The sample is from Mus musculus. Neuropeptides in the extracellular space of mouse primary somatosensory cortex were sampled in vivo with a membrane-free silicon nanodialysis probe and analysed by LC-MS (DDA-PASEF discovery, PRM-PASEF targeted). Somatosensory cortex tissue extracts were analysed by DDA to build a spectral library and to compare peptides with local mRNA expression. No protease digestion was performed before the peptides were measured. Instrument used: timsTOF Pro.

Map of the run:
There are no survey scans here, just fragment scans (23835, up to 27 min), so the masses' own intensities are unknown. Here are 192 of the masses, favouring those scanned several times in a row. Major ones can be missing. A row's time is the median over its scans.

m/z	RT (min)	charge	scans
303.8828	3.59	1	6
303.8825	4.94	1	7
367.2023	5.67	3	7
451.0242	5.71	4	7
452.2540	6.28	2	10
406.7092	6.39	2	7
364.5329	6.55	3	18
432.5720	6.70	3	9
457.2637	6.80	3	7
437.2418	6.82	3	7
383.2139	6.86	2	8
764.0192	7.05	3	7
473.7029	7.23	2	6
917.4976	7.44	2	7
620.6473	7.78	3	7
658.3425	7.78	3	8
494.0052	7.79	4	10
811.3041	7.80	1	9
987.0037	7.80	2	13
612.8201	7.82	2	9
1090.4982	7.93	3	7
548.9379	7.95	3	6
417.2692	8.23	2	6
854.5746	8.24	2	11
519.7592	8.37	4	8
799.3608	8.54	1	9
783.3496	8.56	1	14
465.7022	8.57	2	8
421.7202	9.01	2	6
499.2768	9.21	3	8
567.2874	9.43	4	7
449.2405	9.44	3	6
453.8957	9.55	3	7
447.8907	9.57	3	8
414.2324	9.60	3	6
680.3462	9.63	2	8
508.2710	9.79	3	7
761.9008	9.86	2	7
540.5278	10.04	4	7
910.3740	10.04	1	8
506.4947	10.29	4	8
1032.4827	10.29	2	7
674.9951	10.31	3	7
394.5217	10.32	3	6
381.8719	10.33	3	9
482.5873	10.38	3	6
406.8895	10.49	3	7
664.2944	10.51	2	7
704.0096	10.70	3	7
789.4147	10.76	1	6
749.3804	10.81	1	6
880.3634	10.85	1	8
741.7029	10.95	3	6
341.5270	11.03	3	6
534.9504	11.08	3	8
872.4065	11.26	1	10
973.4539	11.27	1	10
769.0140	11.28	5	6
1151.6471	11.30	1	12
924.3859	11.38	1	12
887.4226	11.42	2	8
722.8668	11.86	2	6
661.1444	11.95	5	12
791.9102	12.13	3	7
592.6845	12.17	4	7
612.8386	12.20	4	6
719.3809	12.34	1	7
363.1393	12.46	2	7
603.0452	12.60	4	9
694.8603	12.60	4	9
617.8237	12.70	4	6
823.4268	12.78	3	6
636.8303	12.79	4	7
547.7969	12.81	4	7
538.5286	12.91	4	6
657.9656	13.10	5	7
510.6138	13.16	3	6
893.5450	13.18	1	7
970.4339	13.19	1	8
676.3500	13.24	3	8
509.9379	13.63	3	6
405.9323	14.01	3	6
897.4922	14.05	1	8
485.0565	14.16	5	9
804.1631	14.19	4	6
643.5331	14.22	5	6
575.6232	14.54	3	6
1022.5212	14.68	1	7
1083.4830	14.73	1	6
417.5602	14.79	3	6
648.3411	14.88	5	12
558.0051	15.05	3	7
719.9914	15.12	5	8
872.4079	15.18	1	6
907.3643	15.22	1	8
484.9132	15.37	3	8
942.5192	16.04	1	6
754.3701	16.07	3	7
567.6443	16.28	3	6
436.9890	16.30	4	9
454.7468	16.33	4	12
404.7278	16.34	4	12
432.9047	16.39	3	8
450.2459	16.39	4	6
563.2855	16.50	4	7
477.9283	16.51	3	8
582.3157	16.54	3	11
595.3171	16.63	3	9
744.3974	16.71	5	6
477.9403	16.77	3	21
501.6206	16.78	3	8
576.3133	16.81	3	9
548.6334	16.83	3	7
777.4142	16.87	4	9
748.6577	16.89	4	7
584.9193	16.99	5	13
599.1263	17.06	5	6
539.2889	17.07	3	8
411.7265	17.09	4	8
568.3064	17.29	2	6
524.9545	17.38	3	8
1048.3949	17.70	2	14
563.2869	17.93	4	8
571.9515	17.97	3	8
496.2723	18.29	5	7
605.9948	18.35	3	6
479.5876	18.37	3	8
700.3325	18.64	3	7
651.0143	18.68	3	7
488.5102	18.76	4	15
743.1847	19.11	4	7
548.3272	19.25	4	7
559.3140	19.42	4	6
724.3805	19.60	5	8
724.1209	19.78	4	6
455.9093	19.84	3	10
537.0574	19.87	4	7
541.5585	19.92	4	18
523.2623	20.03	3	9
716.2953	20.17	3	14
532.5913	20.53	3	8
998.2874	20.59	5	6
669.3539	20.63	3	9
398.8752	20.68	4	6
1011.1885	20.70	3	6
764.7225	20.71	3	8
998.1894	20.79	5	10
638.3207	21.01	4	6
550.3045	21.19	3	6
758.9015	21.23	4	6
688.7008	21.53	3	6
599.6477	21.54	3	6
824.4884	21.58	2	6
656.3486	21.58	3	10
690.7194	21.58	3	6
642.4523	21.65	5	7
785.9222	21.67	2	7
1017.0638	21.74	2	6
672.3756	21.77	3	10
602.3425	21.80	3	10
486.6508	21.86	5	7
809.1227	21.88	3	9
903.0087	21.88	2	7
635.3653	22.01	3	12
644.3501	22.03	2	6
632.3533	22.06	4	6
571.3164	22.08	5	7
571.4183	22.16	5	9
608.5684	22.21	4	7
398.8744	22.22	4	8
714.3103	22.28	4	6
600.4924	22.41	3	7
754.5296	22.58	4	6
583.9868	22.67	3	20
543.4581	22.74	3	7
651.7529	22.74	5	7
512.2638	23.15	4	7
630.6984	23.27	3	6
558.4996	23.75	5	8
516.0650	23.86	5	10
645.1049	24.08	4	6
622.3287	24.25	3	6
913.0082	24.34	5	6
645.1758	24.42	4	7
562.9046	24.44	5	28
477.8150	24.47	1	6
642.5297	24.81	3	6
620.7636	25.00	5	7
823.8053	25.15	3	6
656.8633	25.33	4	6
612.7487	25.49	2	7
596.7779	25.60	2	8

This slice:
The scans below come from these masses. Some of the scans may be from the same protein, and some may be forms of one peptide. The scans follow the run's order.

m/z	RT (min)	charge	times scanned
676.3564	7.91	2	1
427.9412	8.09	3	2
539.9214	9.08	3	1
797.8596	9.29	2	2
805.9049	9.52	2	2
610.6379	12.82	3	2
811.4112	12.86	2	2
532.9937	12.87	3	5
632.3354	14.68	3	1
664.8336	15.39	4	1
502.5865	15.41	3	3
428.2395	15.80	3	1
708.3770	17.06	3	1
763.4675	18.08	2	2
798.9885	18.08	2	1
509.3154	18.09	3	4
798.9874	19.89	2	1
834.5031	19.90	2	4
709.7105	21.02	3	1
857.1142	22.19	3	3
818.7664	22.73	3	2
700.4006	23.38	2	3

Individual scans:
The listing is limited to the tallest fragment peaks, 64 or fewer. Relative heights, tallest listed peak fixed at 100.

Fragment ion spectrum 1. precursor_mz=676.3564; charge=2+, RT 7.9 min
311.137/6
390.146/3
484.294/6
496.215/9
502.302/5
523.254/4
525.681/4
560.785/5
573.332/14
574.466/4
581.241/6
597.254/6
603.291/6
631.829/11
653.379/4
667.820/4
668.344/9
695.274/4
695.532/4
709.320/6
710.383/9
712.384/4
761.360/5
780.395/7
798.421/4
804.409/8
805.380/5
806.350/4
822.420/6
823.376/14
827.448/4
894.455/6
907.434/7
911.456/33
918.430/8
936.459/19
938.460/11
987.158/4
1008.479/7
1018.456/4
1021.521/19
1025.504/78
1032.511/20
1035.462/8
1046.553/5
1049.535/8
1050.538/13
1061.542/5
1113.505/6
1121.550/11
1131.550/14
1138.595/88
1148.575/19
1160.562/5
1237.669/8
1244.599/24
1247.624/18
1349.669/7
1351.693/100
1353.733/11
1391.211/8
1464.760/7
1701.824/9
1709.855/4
Peak annotations:
502.302  y(5)
573.332  y(6)
710.383  y(7)
911.456  y(10)
1025.504  y(11)
1138.595  y(12)
1237.669  y(13)
907.434  b(10)
631.829  b(13)++
780.395  y(8)-NH3
894.455  y(10)-NH3
1008.479  y(11)-NH3
1121.550  y(12)-NH3
560.785  y(12)-H2O++
761.360  b(8)-H2O
1131.550  b(12)-H2O
1351.693  precursor
Candidate: NVINGGSHAGNKLA (prob. 0.99)
Protein: Gamma-enolase (Eno2, P17183) (or a close relative)

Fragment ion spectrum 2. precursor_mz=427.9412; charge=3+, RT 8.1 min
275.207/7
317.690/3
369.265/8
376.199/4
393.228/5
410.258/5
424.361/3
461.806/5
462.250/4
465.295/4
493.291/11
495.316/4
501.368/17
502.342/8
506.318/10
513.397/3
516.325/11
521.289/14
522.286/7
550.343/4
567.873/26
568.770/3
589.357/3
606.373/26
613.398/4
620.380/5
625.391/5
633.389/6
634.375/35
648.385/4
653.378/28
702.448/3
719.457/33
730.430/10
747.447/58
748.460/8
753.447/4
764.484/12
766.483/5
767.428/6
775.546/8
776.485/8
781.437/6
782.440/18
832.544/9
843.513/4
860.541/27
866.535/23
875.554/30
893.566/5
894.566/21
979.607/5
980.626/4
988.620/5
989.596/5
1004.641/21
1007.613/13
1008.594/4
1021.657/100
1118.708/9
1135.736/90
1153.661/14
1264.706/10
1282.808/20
Peak annotations:
275.207  y(2)
501.368  y(4)
766.483  y(6)
461.806  y(7)++
1021.657  y(8)
567.873  y(9)++
516.325  b(4)
653.378  b(5)
781.437  b(6)
1007.613  b(8)
1004.641  y(8)-NH3
989.596  b(8)-H2O
625.391  a(5)
753.447  a(6)
979.607  a(8)
506.318  internal-IVRH
521.289  internal-VRHQ
Candidate: FIVRHQLLKK (prob. 0.99)
Protein: Cytochrome c oxidase subunit 7C, mitochondrial (Cox7c, P17665)

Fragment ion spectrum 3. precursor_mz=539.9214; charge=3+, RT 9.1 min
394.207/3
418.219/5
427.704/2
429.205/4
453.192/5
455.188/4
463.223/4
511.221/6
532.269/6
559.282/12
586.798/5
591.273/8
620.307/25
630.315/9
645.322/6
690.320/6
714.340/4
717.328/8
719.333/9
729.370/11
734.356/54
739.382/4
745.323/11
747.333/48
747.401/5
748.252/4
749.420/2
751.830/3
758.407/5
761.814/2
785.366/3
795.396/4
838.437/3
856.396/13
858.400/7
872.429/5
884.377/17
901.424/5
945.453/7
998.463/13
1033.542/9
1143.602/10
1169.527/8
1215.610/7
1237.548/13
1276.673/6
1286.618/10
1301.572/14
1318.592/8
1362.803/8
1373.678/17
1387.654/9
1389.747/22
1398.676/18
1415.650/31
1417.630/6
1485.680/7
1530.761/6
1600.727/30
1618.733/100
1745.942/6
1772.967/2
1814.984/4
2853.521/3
Peak annotations:
620.307  y(5)
734.356  y(6)
1373.678  y(12)
690.320  b(6)
747.333  b(7)
1415.650  b(12)
717.328  y(6)-NH3
427.704  y(7)-NH3++
1485.680  y(13)-NH3
455.188  b(4)-NH3
1387.654  a(12)
418.219  internal-NFR
Candidate: DEARFAGHNFRNPS (prob. 0.90)
Protein: Gamma-enolase (Eno2, P17183)

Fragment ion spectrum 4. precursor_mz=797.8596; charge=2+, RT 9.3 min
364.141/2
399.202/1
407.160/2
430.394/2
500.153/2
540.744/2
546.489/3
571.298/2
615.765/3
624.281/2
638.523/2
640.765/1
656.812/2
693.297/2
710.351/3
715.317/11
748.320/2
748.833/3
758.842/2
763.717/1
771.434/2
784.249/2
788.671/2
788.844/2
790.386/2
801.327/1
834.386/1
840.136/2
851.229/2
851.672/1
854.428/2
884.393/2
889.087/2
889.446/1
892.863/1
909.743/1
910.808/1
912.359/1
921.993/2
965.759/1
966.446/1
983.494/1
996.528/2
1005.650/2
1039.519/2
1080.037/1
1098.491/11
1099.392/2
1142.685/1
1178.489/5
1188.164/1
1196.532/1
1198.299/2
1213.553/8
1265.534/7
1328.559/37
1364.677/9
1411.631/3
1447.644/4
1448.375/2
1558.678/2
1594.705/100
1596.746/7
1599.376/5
Peak annotations:
1178.489  y(10)
1265.534  y(11)
748.320  y(13)++
399.202  b(7)++
854.428  b(8)
1213.553  b(11)
1328.559  b(12)
715.317  b(13)++
364.141  y(3)-H2O
966.446  b(9)-NH3
1196.532  b(11)-NH3
1411.631  b(13)-H2O
788.844  precursor-H2O++
1594.705  precursor
Candidate: VMVSHRSGETEDTF (prob. 0.99)
Protein: Gamma-enolase (Eno2, P17183) (or a close relative)

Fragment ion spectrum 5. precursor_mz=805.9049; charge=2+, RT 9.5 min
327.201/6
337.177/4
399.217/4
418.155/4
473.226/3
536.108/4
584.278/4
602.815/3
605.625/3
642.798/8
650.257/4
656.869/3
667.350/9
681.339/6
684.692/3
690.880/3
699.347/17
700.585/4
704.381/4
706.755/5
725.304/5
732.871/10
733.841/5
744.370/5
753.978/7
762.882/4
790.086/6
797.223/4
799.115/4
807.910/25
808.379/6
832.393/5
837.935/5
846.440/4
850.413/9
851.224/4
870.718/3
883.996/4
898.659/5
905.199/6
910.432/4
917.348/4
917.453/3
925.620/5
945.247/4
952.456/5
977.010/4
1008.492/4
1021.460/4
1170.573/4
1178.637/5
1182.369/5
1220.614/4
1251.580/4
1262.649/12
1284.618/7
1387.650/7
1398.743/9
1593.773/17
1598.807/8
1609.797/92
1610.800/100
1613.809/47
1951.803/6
Peak annotations:
704.381  y(6)
1170.573  y(12)
1284.618  y(13)
642.798  y(13)++
699.347  y(14)++
327.201  b(3)
850.413  b(9)
1262.649  b(13)
667.350  b(14)++
732.871  b(15)++
744.370  y(7)-NH3
952.456  y(9)-NH3
832.393  b(9)-H2O
1610.800  precursor
Candidate: NVINGGSHAGNKLAMQ (prob. 0.99)
Protein: Gamma-enolase (Eno2, P17183) (or a close relative)

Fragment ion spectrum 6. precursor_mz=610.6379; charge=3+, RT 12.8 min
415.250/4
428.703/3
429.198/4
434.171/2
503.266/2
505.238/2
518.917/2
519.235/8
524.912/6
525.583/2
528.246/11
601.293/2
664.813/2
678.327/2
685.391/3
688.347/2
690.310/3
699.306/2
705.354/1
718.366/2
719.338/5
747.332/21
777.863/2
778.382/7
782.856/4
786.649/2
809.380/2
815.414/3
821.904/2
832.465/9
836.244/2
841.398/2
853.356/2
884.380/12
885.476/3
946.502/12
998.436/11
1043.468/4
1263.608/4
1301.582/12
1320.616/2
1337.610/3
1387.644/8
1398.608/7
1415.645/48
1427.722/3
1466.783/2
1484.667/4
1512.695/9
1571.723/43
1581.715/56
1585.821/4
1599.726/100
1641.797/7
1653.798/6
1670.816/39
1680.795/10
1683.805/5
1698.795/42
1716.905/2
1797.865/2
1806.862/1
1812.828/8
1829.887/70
Against scan 3, this peptide measures about 212.15 Da heavier. Recurring here: that scan's b(6), b(7) and b(12). Shifted by that mass: that scan's y(5) to 832.465 (y(7) here), y(6) to 946.502 (y(8) here), y(12) to 1585.821 (y(14) here).
Peak annotations:
415.250  y(4)
685.391  y(6)
832.465  y(7)
946.502  y(8)
1585.821  y(14)
690.310  b(6)
747.332  b(7)
998.436  b(9)
1415.645  b(12)
1512.695  b(13)
1599.726  b(14)
1698.795  b(15)
1398.608  b(12)-NH3
1581.715  b(14)-H2O
1680.795  b(15)-H2O
719.338  a(7)
1387.644  a(12)
1571.723  a(14)
1829.887  precursor
Candidate: DEARFAGHNFRNPSVL (prob. 0.99)
Protein: Gamma-enolase (Eno2, P17183)

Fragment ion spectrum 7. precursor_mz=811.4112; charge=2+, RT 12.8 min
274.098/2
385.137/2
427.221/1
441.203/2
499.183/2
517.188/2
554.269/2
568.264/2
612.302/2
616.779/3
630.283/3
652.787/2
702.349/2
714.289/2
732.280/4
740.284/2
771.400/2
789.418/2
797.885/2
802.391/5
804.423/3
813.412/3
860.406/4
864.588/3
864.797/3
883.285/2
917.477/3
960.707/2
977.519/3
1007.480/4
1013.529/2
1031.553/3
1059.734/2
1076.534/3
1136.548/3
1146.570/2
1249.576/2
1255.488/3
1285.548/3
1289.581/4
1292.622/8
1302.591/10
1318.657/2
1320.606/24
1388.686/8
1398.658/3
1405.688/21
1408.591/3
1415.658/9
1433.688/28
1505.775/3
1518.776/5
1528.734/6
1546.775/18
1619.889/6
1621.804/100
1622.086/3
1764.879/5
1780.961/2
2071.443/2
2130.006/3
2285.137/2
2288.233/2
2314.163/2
Peak annotations:
977.519  y(10)
274.098  b(3)
517.188  b(5)
860.406  b(8)
1007.480  b(9)
568.264  b(11)++
1249.576  b(12)
1320.606  b(13)
1433.688  b(14)
1546.775  b(15)
385.137  b(4)-H2O
499.183  b(5)-H2O
714.289  b(7)-H2O
616.779  b(12)-NH3++
1302.591  b(13)-H2O
1415.658  b(14)-H2O
1292.622  a(13)
1405.688  a(14)
1518.776  a(15)
802.391  precursor-H2O++
1621.804  precursor
Candidate: DGTENKSKFGANAILG (prob. 0.99)
Protein: Gamma-enolase (Eno2, P17183) (or a close relative)

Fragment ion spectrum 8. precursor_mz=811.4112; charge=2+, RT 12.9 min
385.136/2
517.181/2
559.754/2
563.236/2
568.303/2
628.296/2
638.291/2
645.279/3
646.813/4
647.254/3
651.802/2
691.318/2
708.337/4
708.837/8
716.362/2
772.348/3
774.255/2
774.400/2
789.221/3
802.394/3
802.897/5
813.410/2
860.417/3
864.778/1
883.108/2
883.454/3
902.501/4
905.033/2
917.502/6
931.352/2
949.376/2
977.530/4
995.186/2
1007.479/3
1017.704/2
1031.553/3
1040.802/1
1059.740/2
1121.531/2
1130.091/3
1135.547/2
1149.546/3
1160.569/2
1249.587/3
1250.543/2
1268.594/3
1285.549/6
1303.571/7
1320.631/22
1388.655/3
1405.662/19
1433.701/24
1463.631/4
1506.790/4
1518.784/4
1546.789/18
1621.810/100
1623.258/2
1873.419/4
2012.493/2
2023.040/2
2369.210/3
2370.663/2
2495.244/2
The same precursor as scan 7 and at about the same time. Recurring here: scan 7's b(5), b(8), b(9), b(12), b(13), b(14), b(15) and y(10).
Peak annotations:
977.530  y(10)
1506.790  y(15)
517.181  b(5)
645.279  b(6)
860.417  b(8)
1007.479  b(9)
1135.547  b(11)
1249.587  b(12)
1320.631  b(13)
1433.701  b(14)
1546.789  b(15)
385.136  b(4)-H2O
559.754  b(11)-NH3++
1303.571  b(13)-NH3
651.802  b(13)-H2O++
708.337  b(14)-H2O++
708.837  b(14)-NH3++
1518.784  a(15)
802.394  precursor-H2O++
802.897  precursor-NH3++
1621.810  precursor
Candidate: DGTENKSKFGANAILG (prob. 0.99)
Protein: Gamma-enolase (Eno2, P17183) (or a close relative)

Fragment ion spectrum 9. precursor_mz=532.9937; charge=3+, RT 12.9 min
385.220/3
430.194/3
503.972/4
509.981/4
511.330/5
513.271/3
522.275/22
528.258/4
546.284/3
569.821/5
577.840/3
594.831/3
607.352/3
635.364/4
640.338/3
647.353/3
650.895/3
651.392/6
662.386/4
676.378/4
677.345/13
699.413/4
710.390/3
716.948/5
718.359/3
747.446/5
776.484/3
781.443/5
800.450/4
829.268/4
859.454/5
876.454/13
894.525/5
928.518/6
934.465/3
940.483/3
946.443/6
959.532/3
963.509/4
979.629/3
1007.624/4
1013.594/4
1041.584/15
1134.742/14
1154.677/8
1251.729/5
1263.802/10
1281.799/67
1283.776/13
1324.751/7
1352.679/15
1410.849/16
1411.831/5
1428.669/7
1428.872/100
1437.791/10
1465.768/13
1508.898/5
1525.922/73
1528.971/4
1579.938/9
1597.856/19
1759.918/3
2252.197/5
Peak annotations:
511.330  y(8)++
1134.742  y(9)
1281.799  y(10)
1428.872  y(11)
1525.922  y(12)
1411.831  y(11)-NH3
1508.898  y(12)-NH3
Candidate: APFFIVRHQLLKK (prob. 0.90)
Protein: Cytochrome c oxidase subunit 7C, mitochondrial (Cox7c, P17665)
Looks chimeric with: DRLHISPDRVYIN/3 at m/z 533.28, with b(4) 522.275, y(7) 876.454, b(8) 934.465, b(12) 1465.768

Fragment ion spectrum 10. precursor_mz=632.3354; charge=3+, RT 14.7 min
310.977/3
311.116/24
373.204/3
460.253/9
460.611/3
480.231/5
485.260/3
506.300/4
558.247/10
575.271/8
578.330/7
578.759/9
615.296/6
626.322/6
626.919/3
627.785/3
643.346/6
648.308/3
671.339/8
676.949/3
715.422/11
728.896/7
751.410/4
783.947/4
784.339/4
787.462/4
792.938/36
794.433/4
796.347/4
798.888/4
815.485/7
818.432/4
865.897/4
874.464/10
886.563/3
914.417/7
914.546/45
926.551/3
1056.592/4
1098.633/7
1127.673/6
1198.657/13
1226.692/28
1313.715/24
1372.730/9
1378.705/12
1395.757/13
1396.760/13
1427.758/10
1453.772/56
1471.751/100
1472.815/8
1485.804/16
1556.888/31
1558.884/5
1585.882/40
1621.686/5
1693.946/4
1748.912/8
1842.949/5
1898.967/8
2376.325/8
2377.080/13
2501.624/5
Peak annotations:
311.116  y(2)
1378.705  y(14)
815.485  b(8)
914.546  b(9)
506.300  b(10)++
1098.633  b(11)
578.330  b(12)++
1226.692  b(13)
1313.715  b(14)
792.938  b(17)++
874.464  b(18)++
1396.760  b(15)-H2O
1453.772  b(16)-H2O
783.947  b(17)-H2O++
626.322  precursor-H2O+++
Candidate: AKGLFRAAVPSGASTGIYE (prob. 0.99)
Protein: Gamma-enolase (Eno2, P17183) (or a close relative)

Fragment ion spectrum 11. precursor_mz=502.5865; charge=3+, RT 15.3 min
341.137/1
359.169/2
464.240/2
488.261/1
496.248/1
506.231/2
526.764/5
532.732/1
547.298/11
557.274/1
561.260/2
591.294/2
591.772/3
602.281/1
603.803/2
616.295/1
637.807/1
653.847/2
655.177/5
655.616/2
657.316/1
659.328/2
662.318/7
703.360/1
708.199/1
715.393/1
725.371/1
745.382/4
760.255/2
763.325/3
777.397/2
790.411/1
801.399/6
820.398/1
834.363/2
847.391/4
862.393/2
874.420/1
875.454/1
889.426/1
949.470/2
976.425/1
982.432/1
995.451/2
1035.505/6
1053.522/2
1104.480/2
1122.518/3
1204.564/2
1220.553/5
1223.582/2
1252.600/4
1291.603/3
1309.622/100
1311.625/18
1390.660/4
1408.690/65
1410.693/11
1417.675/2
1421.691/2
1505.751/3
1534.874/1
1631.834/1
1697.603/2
Peak annotations:
547.298  y(5)
662.318  y(6)
526.764  y(9)++
1252.600  y(11)
1309.622  y(12)
1408.690  y(13)
801.399  y(7)-NH3
1035.505  y(9)-NH3
1291.603  y(12)-H2O
1505.751  precursor
506.231  internal-SFRD
Candidate: PVGAESFRDAMRLG (prob. 0.99)
Protein: Gamma-enolase (Eno2, P17183)

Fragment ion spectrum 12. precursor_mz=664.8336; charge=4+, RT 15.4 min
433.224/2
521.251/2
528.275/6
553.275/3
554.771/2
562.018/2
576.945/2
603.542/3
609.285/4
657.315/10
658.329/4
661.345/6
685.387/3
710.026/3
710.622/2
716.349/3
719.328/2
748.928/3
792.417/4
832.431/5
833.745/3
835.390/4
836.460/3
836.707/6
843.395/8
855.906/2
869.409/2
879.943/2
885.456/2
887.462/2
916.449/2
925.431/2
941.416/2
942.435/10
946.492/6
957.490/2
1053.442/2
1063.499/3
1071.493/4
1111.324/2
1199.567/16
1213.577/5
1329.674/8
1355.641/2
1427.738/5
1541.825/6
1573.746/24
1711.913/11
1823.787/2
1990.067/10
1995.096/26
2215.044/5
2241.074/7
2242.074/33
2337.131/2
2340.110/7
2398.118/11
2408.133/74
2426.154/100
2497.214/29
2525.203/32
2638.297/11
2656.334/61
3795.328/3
Relative to scan 6, this peptide measures about 826.41 Da heavier. The peaks in common include scan 6's y(6) and y(8). Shifted by that mass: scan 6's b(7) to 1573.746 (b(14) here), b(12) to 2242.074 (b(19) here), b(14) to 2426.154 (b(21) here), b(15) to 2525.203 (b(22) here).
Peak annotations:
685.387  y(6)
946.492  y(8)
528.275  b(4)
657.315  b(5)
942.435  b(8)
1071.493  b(9)
1573.746  b(14)
855.906  b(15)++
710.026  b(18)+++
2242.074  b(19)
2426.154  b(21)
1213.577  b(21)++
2525.203  b(22)
2241.074  y(20)-NH3
925.431  b(8)-NH3
2408.133  b(21)-H2O
2497.214  a(22)
Candidate: RIEEELGDEARFAGHNFRNPSVL (prob. 0.99)
Protein: Gamma-enolase (Eno2, P17183)

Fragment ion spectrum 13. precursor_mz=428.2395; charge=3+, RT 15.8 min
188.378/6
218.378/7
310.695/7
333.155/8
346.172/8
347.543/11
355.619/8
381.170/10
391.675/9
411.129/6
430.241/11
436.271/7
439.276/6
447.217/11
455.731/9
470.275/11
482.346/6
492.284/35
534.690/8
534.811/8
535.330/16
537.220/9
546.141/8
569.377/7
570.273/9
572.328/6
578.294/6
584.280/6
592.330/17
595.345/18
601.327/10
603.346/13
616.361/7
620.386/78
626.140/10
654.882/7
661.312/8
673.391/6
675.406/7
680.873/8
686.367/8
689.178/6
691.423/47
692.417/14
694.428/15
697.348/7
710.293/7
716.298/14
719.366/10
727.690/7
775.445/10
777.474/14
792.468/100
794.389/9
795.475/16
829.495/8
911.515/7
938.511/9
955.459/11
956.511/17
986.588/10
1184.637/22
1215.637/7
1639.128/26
Peak annotations:
492.284  y(4)
620.386  y(5)
310.695  y(5)++
691.423  y(6)
792.468  y(7)
534.811  y(9)++
592.330  y(10)++
775.445  y(7)-NH3
938.511  y(8)-NH3
Candidate: VDLYTAKGLFR (prob. 0.98)
Protein: Gamma-enolase (Eno2, P17183) (or a close relative)

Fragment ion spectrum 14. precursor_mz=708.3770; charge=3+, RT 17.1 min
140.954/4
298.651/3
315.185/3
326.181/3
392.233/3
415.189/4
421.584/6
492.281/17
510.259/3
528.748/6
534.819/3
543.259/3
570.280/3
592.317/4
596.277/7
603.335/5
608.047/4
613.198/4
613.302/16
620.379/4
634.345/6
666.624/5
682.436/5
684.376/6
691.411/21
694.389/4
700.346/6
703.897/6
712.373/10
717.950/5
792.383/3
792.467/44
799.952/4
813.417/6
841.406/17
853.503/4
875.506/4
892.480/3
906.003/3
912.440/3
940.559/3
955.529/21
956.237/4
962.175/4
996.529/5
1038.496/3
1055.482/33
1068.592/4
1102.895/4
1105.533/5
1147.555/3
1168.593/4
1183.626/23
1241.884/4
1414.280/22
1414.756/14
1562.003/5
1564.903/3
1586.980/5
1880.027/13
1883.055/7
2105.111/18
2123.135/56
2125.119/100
Against scan 13, this peptide measures about 840.41 Da heavier. Shared peaks include scan 13's y(4), y(5), y(6), y(7), y(9)++ and y(10)++.
Peak annotations:
492.281  y(4)
620.379  y(5)
691.411  y(6)
792.467  y(7)
955.529  y(8)
1068.592  y(9)
534.819  y(9)++
1183.626  y(10)
592.317  y(10)++
1880.027  y(17)
613.302  b(6)
712.373  b(7)
841.406  b(8)
1168.593  b(11)
596.277  b(6)-NH3
1038.496  b(10)-NH3
892.480  b(17)-H2O++
684.376  a(7)
813.417  a(8)
Candidate: SRGNPTVEVDLYTAKGLFR (prob. 0.99)
Protein: Gamma-enolase (Eno2, P17183) (or a close relative)

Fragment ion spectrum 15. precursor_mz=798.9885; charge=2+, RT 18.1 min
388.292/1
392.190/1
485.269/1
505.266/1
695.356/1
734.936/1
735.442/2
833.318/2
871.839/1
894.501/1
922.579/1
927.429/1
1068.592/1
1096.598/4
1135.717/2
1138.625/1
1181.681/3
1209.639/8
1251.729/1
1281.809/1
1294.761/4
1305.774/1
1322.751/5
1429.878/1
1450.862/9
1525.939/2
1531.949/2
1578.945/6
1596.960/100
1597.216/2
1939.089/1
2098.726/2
Peak annotations:
388.292  y(3)
922.579  y(7)
1281.809  y(10)
1525.939  y(12)
1096.598  b(9)
1322.751  b(11)
1450.862  b(12)
1596.960  precursor
Candidate: APFFIVRHQLLKK (prob. 0.90)
Protein: Cytochrome c oxidase subunit 7C, mitochondrial (Cox7c, P17665)

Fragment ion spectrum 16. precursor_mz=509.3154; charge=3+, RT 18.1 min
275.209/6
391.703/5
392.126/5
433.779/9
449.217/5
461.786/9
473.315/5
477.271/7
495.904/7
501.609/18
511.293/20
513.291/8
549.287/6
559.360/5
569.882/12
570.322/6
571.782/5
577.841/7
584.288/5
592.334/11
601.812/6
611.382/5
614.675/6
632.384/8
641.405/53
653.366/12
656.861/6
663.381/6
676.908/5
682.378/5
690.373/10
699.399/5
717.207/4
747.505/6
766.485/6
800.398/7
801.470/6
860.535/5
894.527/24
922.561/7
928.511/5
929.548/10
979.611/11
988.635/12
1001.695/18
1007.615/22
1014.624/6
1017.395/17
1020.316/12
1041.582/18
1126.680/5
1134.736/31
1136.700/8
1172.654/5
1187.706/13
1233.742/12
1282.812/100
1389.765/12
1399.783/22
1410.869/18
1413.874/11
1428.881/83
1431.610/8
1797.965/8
Peak annotations:
275.209  y(2)
766.485  y(6)
1134.736  y(9)
641.405  y(10)++
1428.881  y(11)
513.291  b(8)++
559.360  y(9)-NH3++
1233.742  b(10)-H2O
Candidate: PFFIVRHQLLKK (prob. 0.99)
Protein: Cytochrome c oxidase subunit 7C, mitochondrial (Cox7c, P17665)

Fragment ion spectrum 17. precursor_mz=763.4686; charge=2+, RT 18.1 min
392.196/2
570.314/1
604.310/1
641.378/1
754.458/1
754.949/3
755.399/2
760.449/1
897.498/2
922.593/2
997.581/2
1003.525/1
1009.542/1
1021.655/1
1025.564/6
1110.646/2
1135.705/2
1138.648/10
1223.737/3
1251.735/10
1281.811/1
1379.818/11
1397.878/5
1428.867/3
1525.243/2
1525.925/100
Against scan 15, the neutral mass is about 71.04 Da lighter. The peaks in common include scan 15's y(7) and y(10). Moved by the same mass: that scan's b(9) to 1025.564 (b(8) here), b(11) to 1251.735 (b(10) here), b(12) to 1379.818 (b(11) here).
Peak annotations:
922.593  y(7)
1021.655  y(8)
1281.811  y(10)
1428.867  y(11)
392.196  b(3)
760.449  b(6)
897.498  b(7)
1025.564  b(8)
1138.648  b(9)
1251.735  b(10)
1379.818  b(11)
1110.646  a(9)
1223.737  a(10)
754.458  precursor-H2O++
754.949  precursor-NH3++
1525.925  precursor
Candidate: PFFIVRHQLLKK (prob. 0.99)
Protein: Cytochrome c oxidase subunit 7C, mitochondrial (Cox7c, P17665)

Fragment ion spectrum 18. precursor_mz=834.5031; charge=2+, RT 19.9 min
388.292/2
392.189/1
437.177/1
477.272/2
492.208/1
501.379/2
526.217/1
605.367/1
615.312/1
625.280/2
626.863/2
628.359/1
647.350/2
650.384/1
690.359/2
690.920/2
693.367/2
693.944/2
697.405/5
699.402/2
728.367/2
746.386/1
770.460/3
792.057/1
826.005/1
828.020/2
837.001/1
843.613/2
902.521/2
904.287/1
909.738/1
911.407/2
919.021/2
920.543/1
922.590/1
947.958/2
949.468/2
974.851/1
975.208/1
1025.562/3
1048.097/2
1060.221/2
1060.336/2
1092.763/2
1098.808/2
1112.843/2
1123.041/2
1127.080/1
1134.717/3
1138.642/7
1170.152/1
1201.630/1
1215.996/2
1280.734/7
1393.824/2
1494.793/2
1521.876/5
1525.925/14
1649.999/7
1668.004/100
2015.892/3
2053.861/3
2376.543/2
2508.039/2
Compared with scan 15, this peptide measures about 71.03 Da heavier. Shared peaks include scan 15's y(3), y(7) and y(12). Moved by the same mass: that scan's b(12) to 1521.876 (b(13) here).
Peak annotations:
388.292  y(3)
501.379  y(4)
922.590  y(7)
1525.925  y(12)
647.350  b(6)
902.521  b(8)
1280.734  b(11)
1393.824  b(12)
697.405  b(12)++
1521.876  b(13)
826.005  precursor-NH3++
1668.004  precursor
Candidate: AAPFFIVRHQLLKK (prob. 0.99)
Protein: Cytochrome c oxidase subunit 7C, mitochondrial (Cox7c, P17665)

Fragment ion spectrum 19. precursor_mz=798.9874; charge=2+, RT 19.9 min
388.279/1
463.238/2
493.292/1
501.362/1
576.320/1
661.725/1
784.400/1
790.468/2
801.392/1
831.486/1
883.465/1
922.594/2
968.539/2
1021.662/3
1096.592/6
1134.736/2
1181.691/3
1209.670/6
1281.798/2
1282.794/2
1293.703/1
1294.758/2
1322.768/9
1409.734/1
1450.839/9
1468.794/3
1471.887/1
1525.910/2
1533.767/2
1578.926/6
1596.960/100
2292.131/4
Same neutral mass as scan 9, at another charge, but 7 min later. The peaks in common include scan 9's y(9), y(10) and y(12).
Peak annotations:
922.594  y(7)
1021.662  y(8)
1134.736  y(9)
1281.798  y(10)
1525.910  y(12)
463.238  b(4)
576.320  b(5)
831.486  b(7)
968.539  b(8)
1096.592  b(9)
1209.670  b(10)
1322.768  b(11)
1450.839  b(12)
1181.691  a(10)
790.468  precursor-NH3++
1596.960  precursor
1282.794  y(10) isotope
Candidate: APFFIVRHQLLKK (prob. 0.99)
Protein: Cytochrome c oxidase subunit 7C, mitochondrial (Cox7c, P17665)

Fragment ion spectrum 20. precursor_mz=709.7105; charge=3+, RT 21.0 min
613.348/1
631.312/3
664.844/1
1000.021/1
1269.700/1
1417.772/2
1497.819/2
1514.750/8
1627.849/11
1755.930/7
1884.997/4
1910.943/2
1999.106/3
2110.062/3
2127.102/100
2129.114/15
Peak annotations:
631.312  y(6)
664.844  y(12)++
1514.750  y(13)
1627.849  y(14)
1755.930  y(15)
1884.997  y(16)
613.348  b(5)
2127.102  precursor
Candidate: [+42.0106]-SIEKIWAREILDSRGNPT (prob. 0.90)
Protein: Gamma-enolase (Eno2, P17183)

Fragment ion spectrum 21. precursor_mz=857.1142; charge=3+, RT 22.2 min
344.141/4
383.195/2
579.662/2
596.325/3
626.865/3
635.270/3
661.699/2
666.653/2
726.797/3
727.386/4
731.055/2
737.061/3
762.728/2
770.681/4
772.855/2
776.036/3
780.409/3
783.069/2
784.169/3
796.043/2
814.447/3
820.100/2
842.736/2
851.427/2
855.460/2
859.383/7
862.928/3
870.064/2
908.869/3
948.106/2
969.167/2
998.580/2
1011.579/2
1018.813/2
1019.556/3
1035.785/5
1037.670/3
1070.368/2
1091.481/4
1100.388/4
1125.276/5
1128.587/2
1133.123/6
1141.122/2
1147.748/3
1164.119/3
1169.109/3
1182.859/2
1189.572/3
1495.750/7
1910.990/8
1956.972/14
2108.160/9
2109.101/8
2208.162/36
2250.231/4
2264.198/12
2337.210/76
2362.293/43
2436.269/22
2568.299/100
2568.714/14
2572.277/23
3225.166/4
Peak annotations:
1956.972  y(17)
1910.990  b(16)
2109.101  b(18)
2208.162  b(19)
2337.210  b(20)
1169.109  b(20)++
2436.269  b(21)
344.141  y(3)-H2O
596.325  b(5)-NH3
851.427  precursor-NH3+++
Candidate: [+42.0106]-SIEKIWAREILDSRGNPTVEVD (prob. 0.90)
Protein: Gamma-enolase (Eno2, P17183)

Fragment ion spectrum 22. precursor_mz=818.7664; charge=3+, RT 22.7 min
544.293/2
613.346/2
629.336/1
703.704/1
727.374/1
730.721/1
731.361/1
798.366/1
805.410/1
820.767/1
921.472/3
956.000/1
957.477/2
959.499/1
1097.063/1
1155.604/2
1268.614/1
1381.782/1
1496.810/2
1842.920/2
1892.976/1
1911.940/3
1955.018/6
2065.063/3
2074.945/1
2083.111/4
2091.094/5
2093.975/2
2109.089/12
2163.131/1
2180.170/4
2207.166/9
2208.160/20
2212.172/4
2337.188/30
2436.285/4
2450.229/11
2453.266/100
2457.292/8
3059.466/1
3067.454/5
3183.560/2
Compared with scan 21, the neutral mass is about 115.04 Da lighter. The peaks in common include scan 21's b(18), b(19) and b(20).
Peak annotations:
544.293  y(5)
921.472  y(16)++
1955.018  y(17)
2083.111  y(18)
2212.172  y(19)
613.346  b(5)
1155.604  b(9)
1381.782  b(11)
1496.810  b(12)
956.000  b(16)++
2109.089  b(18)
2208.160  b(19)
2337.188  b(20)
1892.976  b(16)-H2O
2091.094  b(18)-H2O
2180.170  a(19)
Candidate: [+42.0106]-SIEKIWAREILDSRGNPTVEV (prob. 0.99)
Protein: Gamma-enolase (Eno2, P17183)

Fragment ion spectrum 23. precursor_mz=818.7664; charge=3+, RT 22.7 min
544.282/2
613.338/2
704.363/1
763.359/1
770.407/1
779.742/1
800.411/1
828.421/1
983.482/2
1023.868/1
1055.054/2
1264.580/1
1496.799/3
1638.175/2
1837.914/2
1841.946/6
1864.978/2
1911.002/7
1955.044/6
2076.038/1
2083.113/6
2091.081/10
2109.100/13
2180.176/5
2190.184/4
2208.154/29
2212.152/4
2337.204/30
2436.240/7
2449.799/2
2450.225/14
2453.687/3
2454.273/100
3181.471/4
The same precursor as scan 22 and at about the same time. Shared peaks include that scan's b(12), b(18), b(19), b(20), y(17), y(18) and y(19).
Peak annotations:
828.421  y(15)++
1841.946  y(16)
1955.044  y(17)
2083.113  y(18)
2212.152  y(19)
1496.799  b(12)
1911.002  b(16)
2109.100  b(18)
1055.054  b(18)++
2208.154  b(19)
2337.204  b(20)
2091.081  b(18)-H2O
2190.184  b(19)-H2O
2180.176  a(19)
2454.273  precursor
Candidate: [+42.0106]-SIEKIWAREILDSRGNPTVEV (prob. 0.90)
Protein: Gamma-enolase (Eno2, P17183)

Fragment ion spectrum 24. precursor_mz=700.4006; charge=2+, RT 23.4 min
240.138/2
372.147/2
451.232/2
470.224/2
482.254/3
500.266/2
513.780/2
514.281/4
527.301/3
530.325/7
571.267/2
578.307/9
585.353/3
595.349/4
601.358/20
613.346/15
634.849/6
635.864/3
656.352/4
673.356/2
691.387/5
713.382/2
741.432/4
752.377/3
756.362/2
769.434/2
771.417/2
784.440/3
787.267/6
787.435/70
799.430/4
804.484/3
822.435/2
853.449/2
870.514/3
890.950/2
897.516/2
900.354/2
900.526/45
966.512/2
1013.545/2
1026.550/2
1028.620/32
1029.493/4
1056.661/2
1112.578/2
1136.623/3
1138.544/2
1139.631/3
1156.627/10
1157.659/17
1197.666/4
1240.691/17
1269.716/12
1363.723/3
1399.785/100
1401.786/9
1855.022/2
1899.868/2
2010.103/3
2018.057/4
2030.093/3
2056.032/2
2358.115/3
Compared with scan 20, the neutral mass is about 727.32 Da lighter. Recurring here: scan 20's b(5). Shifted by that mass: that scan's y(13) to 787.435 (y(6) here), y(14) to 900.526 (y(7) here), y(15) to 1028.620 (y(8) here), y(16) to 1157.659 (y(9) here).
Peak annotations:
530.325  y(4)
601.358  y(5)
787.435  y(6)
900.526  y(7)
1028.620  y(8)
1157.659  y(9)
635.864  y(10)++
500.266  b(4)
613.346  b(5)
799.430  b(6)
1026.550  b(8)
513.780  b(8)++
578.307  b(9)++
634.849  b(10)++
769.434  y(6)-H2O
1139.631  y(9)-H2O
482.254  b(4)-H2O
595.349  b(5)-H2O
853.449  b(7)-NH3
585.353  a(5)
691.387  precursor-H2O++
1399.785  precursor
527.301  internal-IWAR
Candidate: [+42.0106]-SIEKIWAREIL (prob. 0.99)
Protein: Gamma-enolase (Eno2, P17183)

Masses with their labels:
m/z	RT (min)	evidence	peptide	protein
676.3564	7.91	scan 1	NVINGGSHAGNKLA	Eno2 (or a close relative)
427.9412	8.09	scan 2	FIVRHQLLKK	Cox7c
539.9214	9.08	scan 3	DEARFAGHNFRNPS	Eno2
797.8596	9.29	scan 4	VMVSHRSGETEDTF	Eno2 (or a close relative)
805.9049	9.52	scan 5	NVINGGSHAGNKLAMQ	Eno2 (or a close relative)
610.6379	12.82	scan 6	DEARFAGHNFRNPSVL	Eno2
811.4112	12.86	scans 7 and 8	DGTENKSKFGANAILG	Eno2 (or a close relative)
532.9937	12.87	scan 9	APFFIVRHQLLKK	Cox7c
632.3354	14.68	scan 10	AKGLFRAAVPSGASTGIYE	Eno2 (or a close relative)
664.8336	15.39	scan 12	RIEEELGDEARFAGHNFRNPSVL	Eno2
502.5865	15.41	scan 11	PVGAESFRDAMRLG	Eno2
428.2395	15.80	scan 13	VDLYTAKGLFR	Eno2 (or a close relative)
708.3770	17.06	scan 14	SRGNPTVEVDLYTAKGLFR	Eno2 (or a close relative)
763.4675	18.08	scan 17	PFFIVRHQLLKK	Cox7c
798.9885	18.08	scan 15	APFFIVRHQLLKK	Cox7c
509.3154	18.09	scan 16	PFFIVRHQLLKK	Cox7c
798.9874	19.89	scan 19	APFFIVRHQLLKK	Cox7c
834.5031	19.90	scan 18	AAPFFIVRHQLLKK	Cox7c
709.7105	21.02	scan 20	[+42.0106]-SIEKIWAREILDSRGNPT	Eno2
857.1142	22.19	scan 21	[+42.0106]-SIEKIWAREILDSRGNPTVEVD	Eno2
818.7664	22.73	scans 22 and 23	[+42.0106]-SIEKIWAREILDSRGNPTVEV	Eno2
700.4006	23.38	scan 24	[+42.0106]-SIEKIWAREIL	Eno2

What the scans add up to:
- Scans 1, 3, 4, 5, 6, 7, 8, 10, 11, 12, 13, 14, 20, 21, 22, 23 and 24: 15 peptides of Gamma-enolase (Eno2, P17183). These scans cover residues 2-45, 98-113, 151-166, 172-185, 367-380 and 412-434 of its 434 residues. 7 of the peptides could also come from a close relative.
- Scans 2, 9, 15, 16, 17, 18 and 19: 4 peptides of Cytochrome c oxidase subunit 7C, mitochondrial (Cox7c, P17665). These scans cover residues 50-63 of its 63 residues.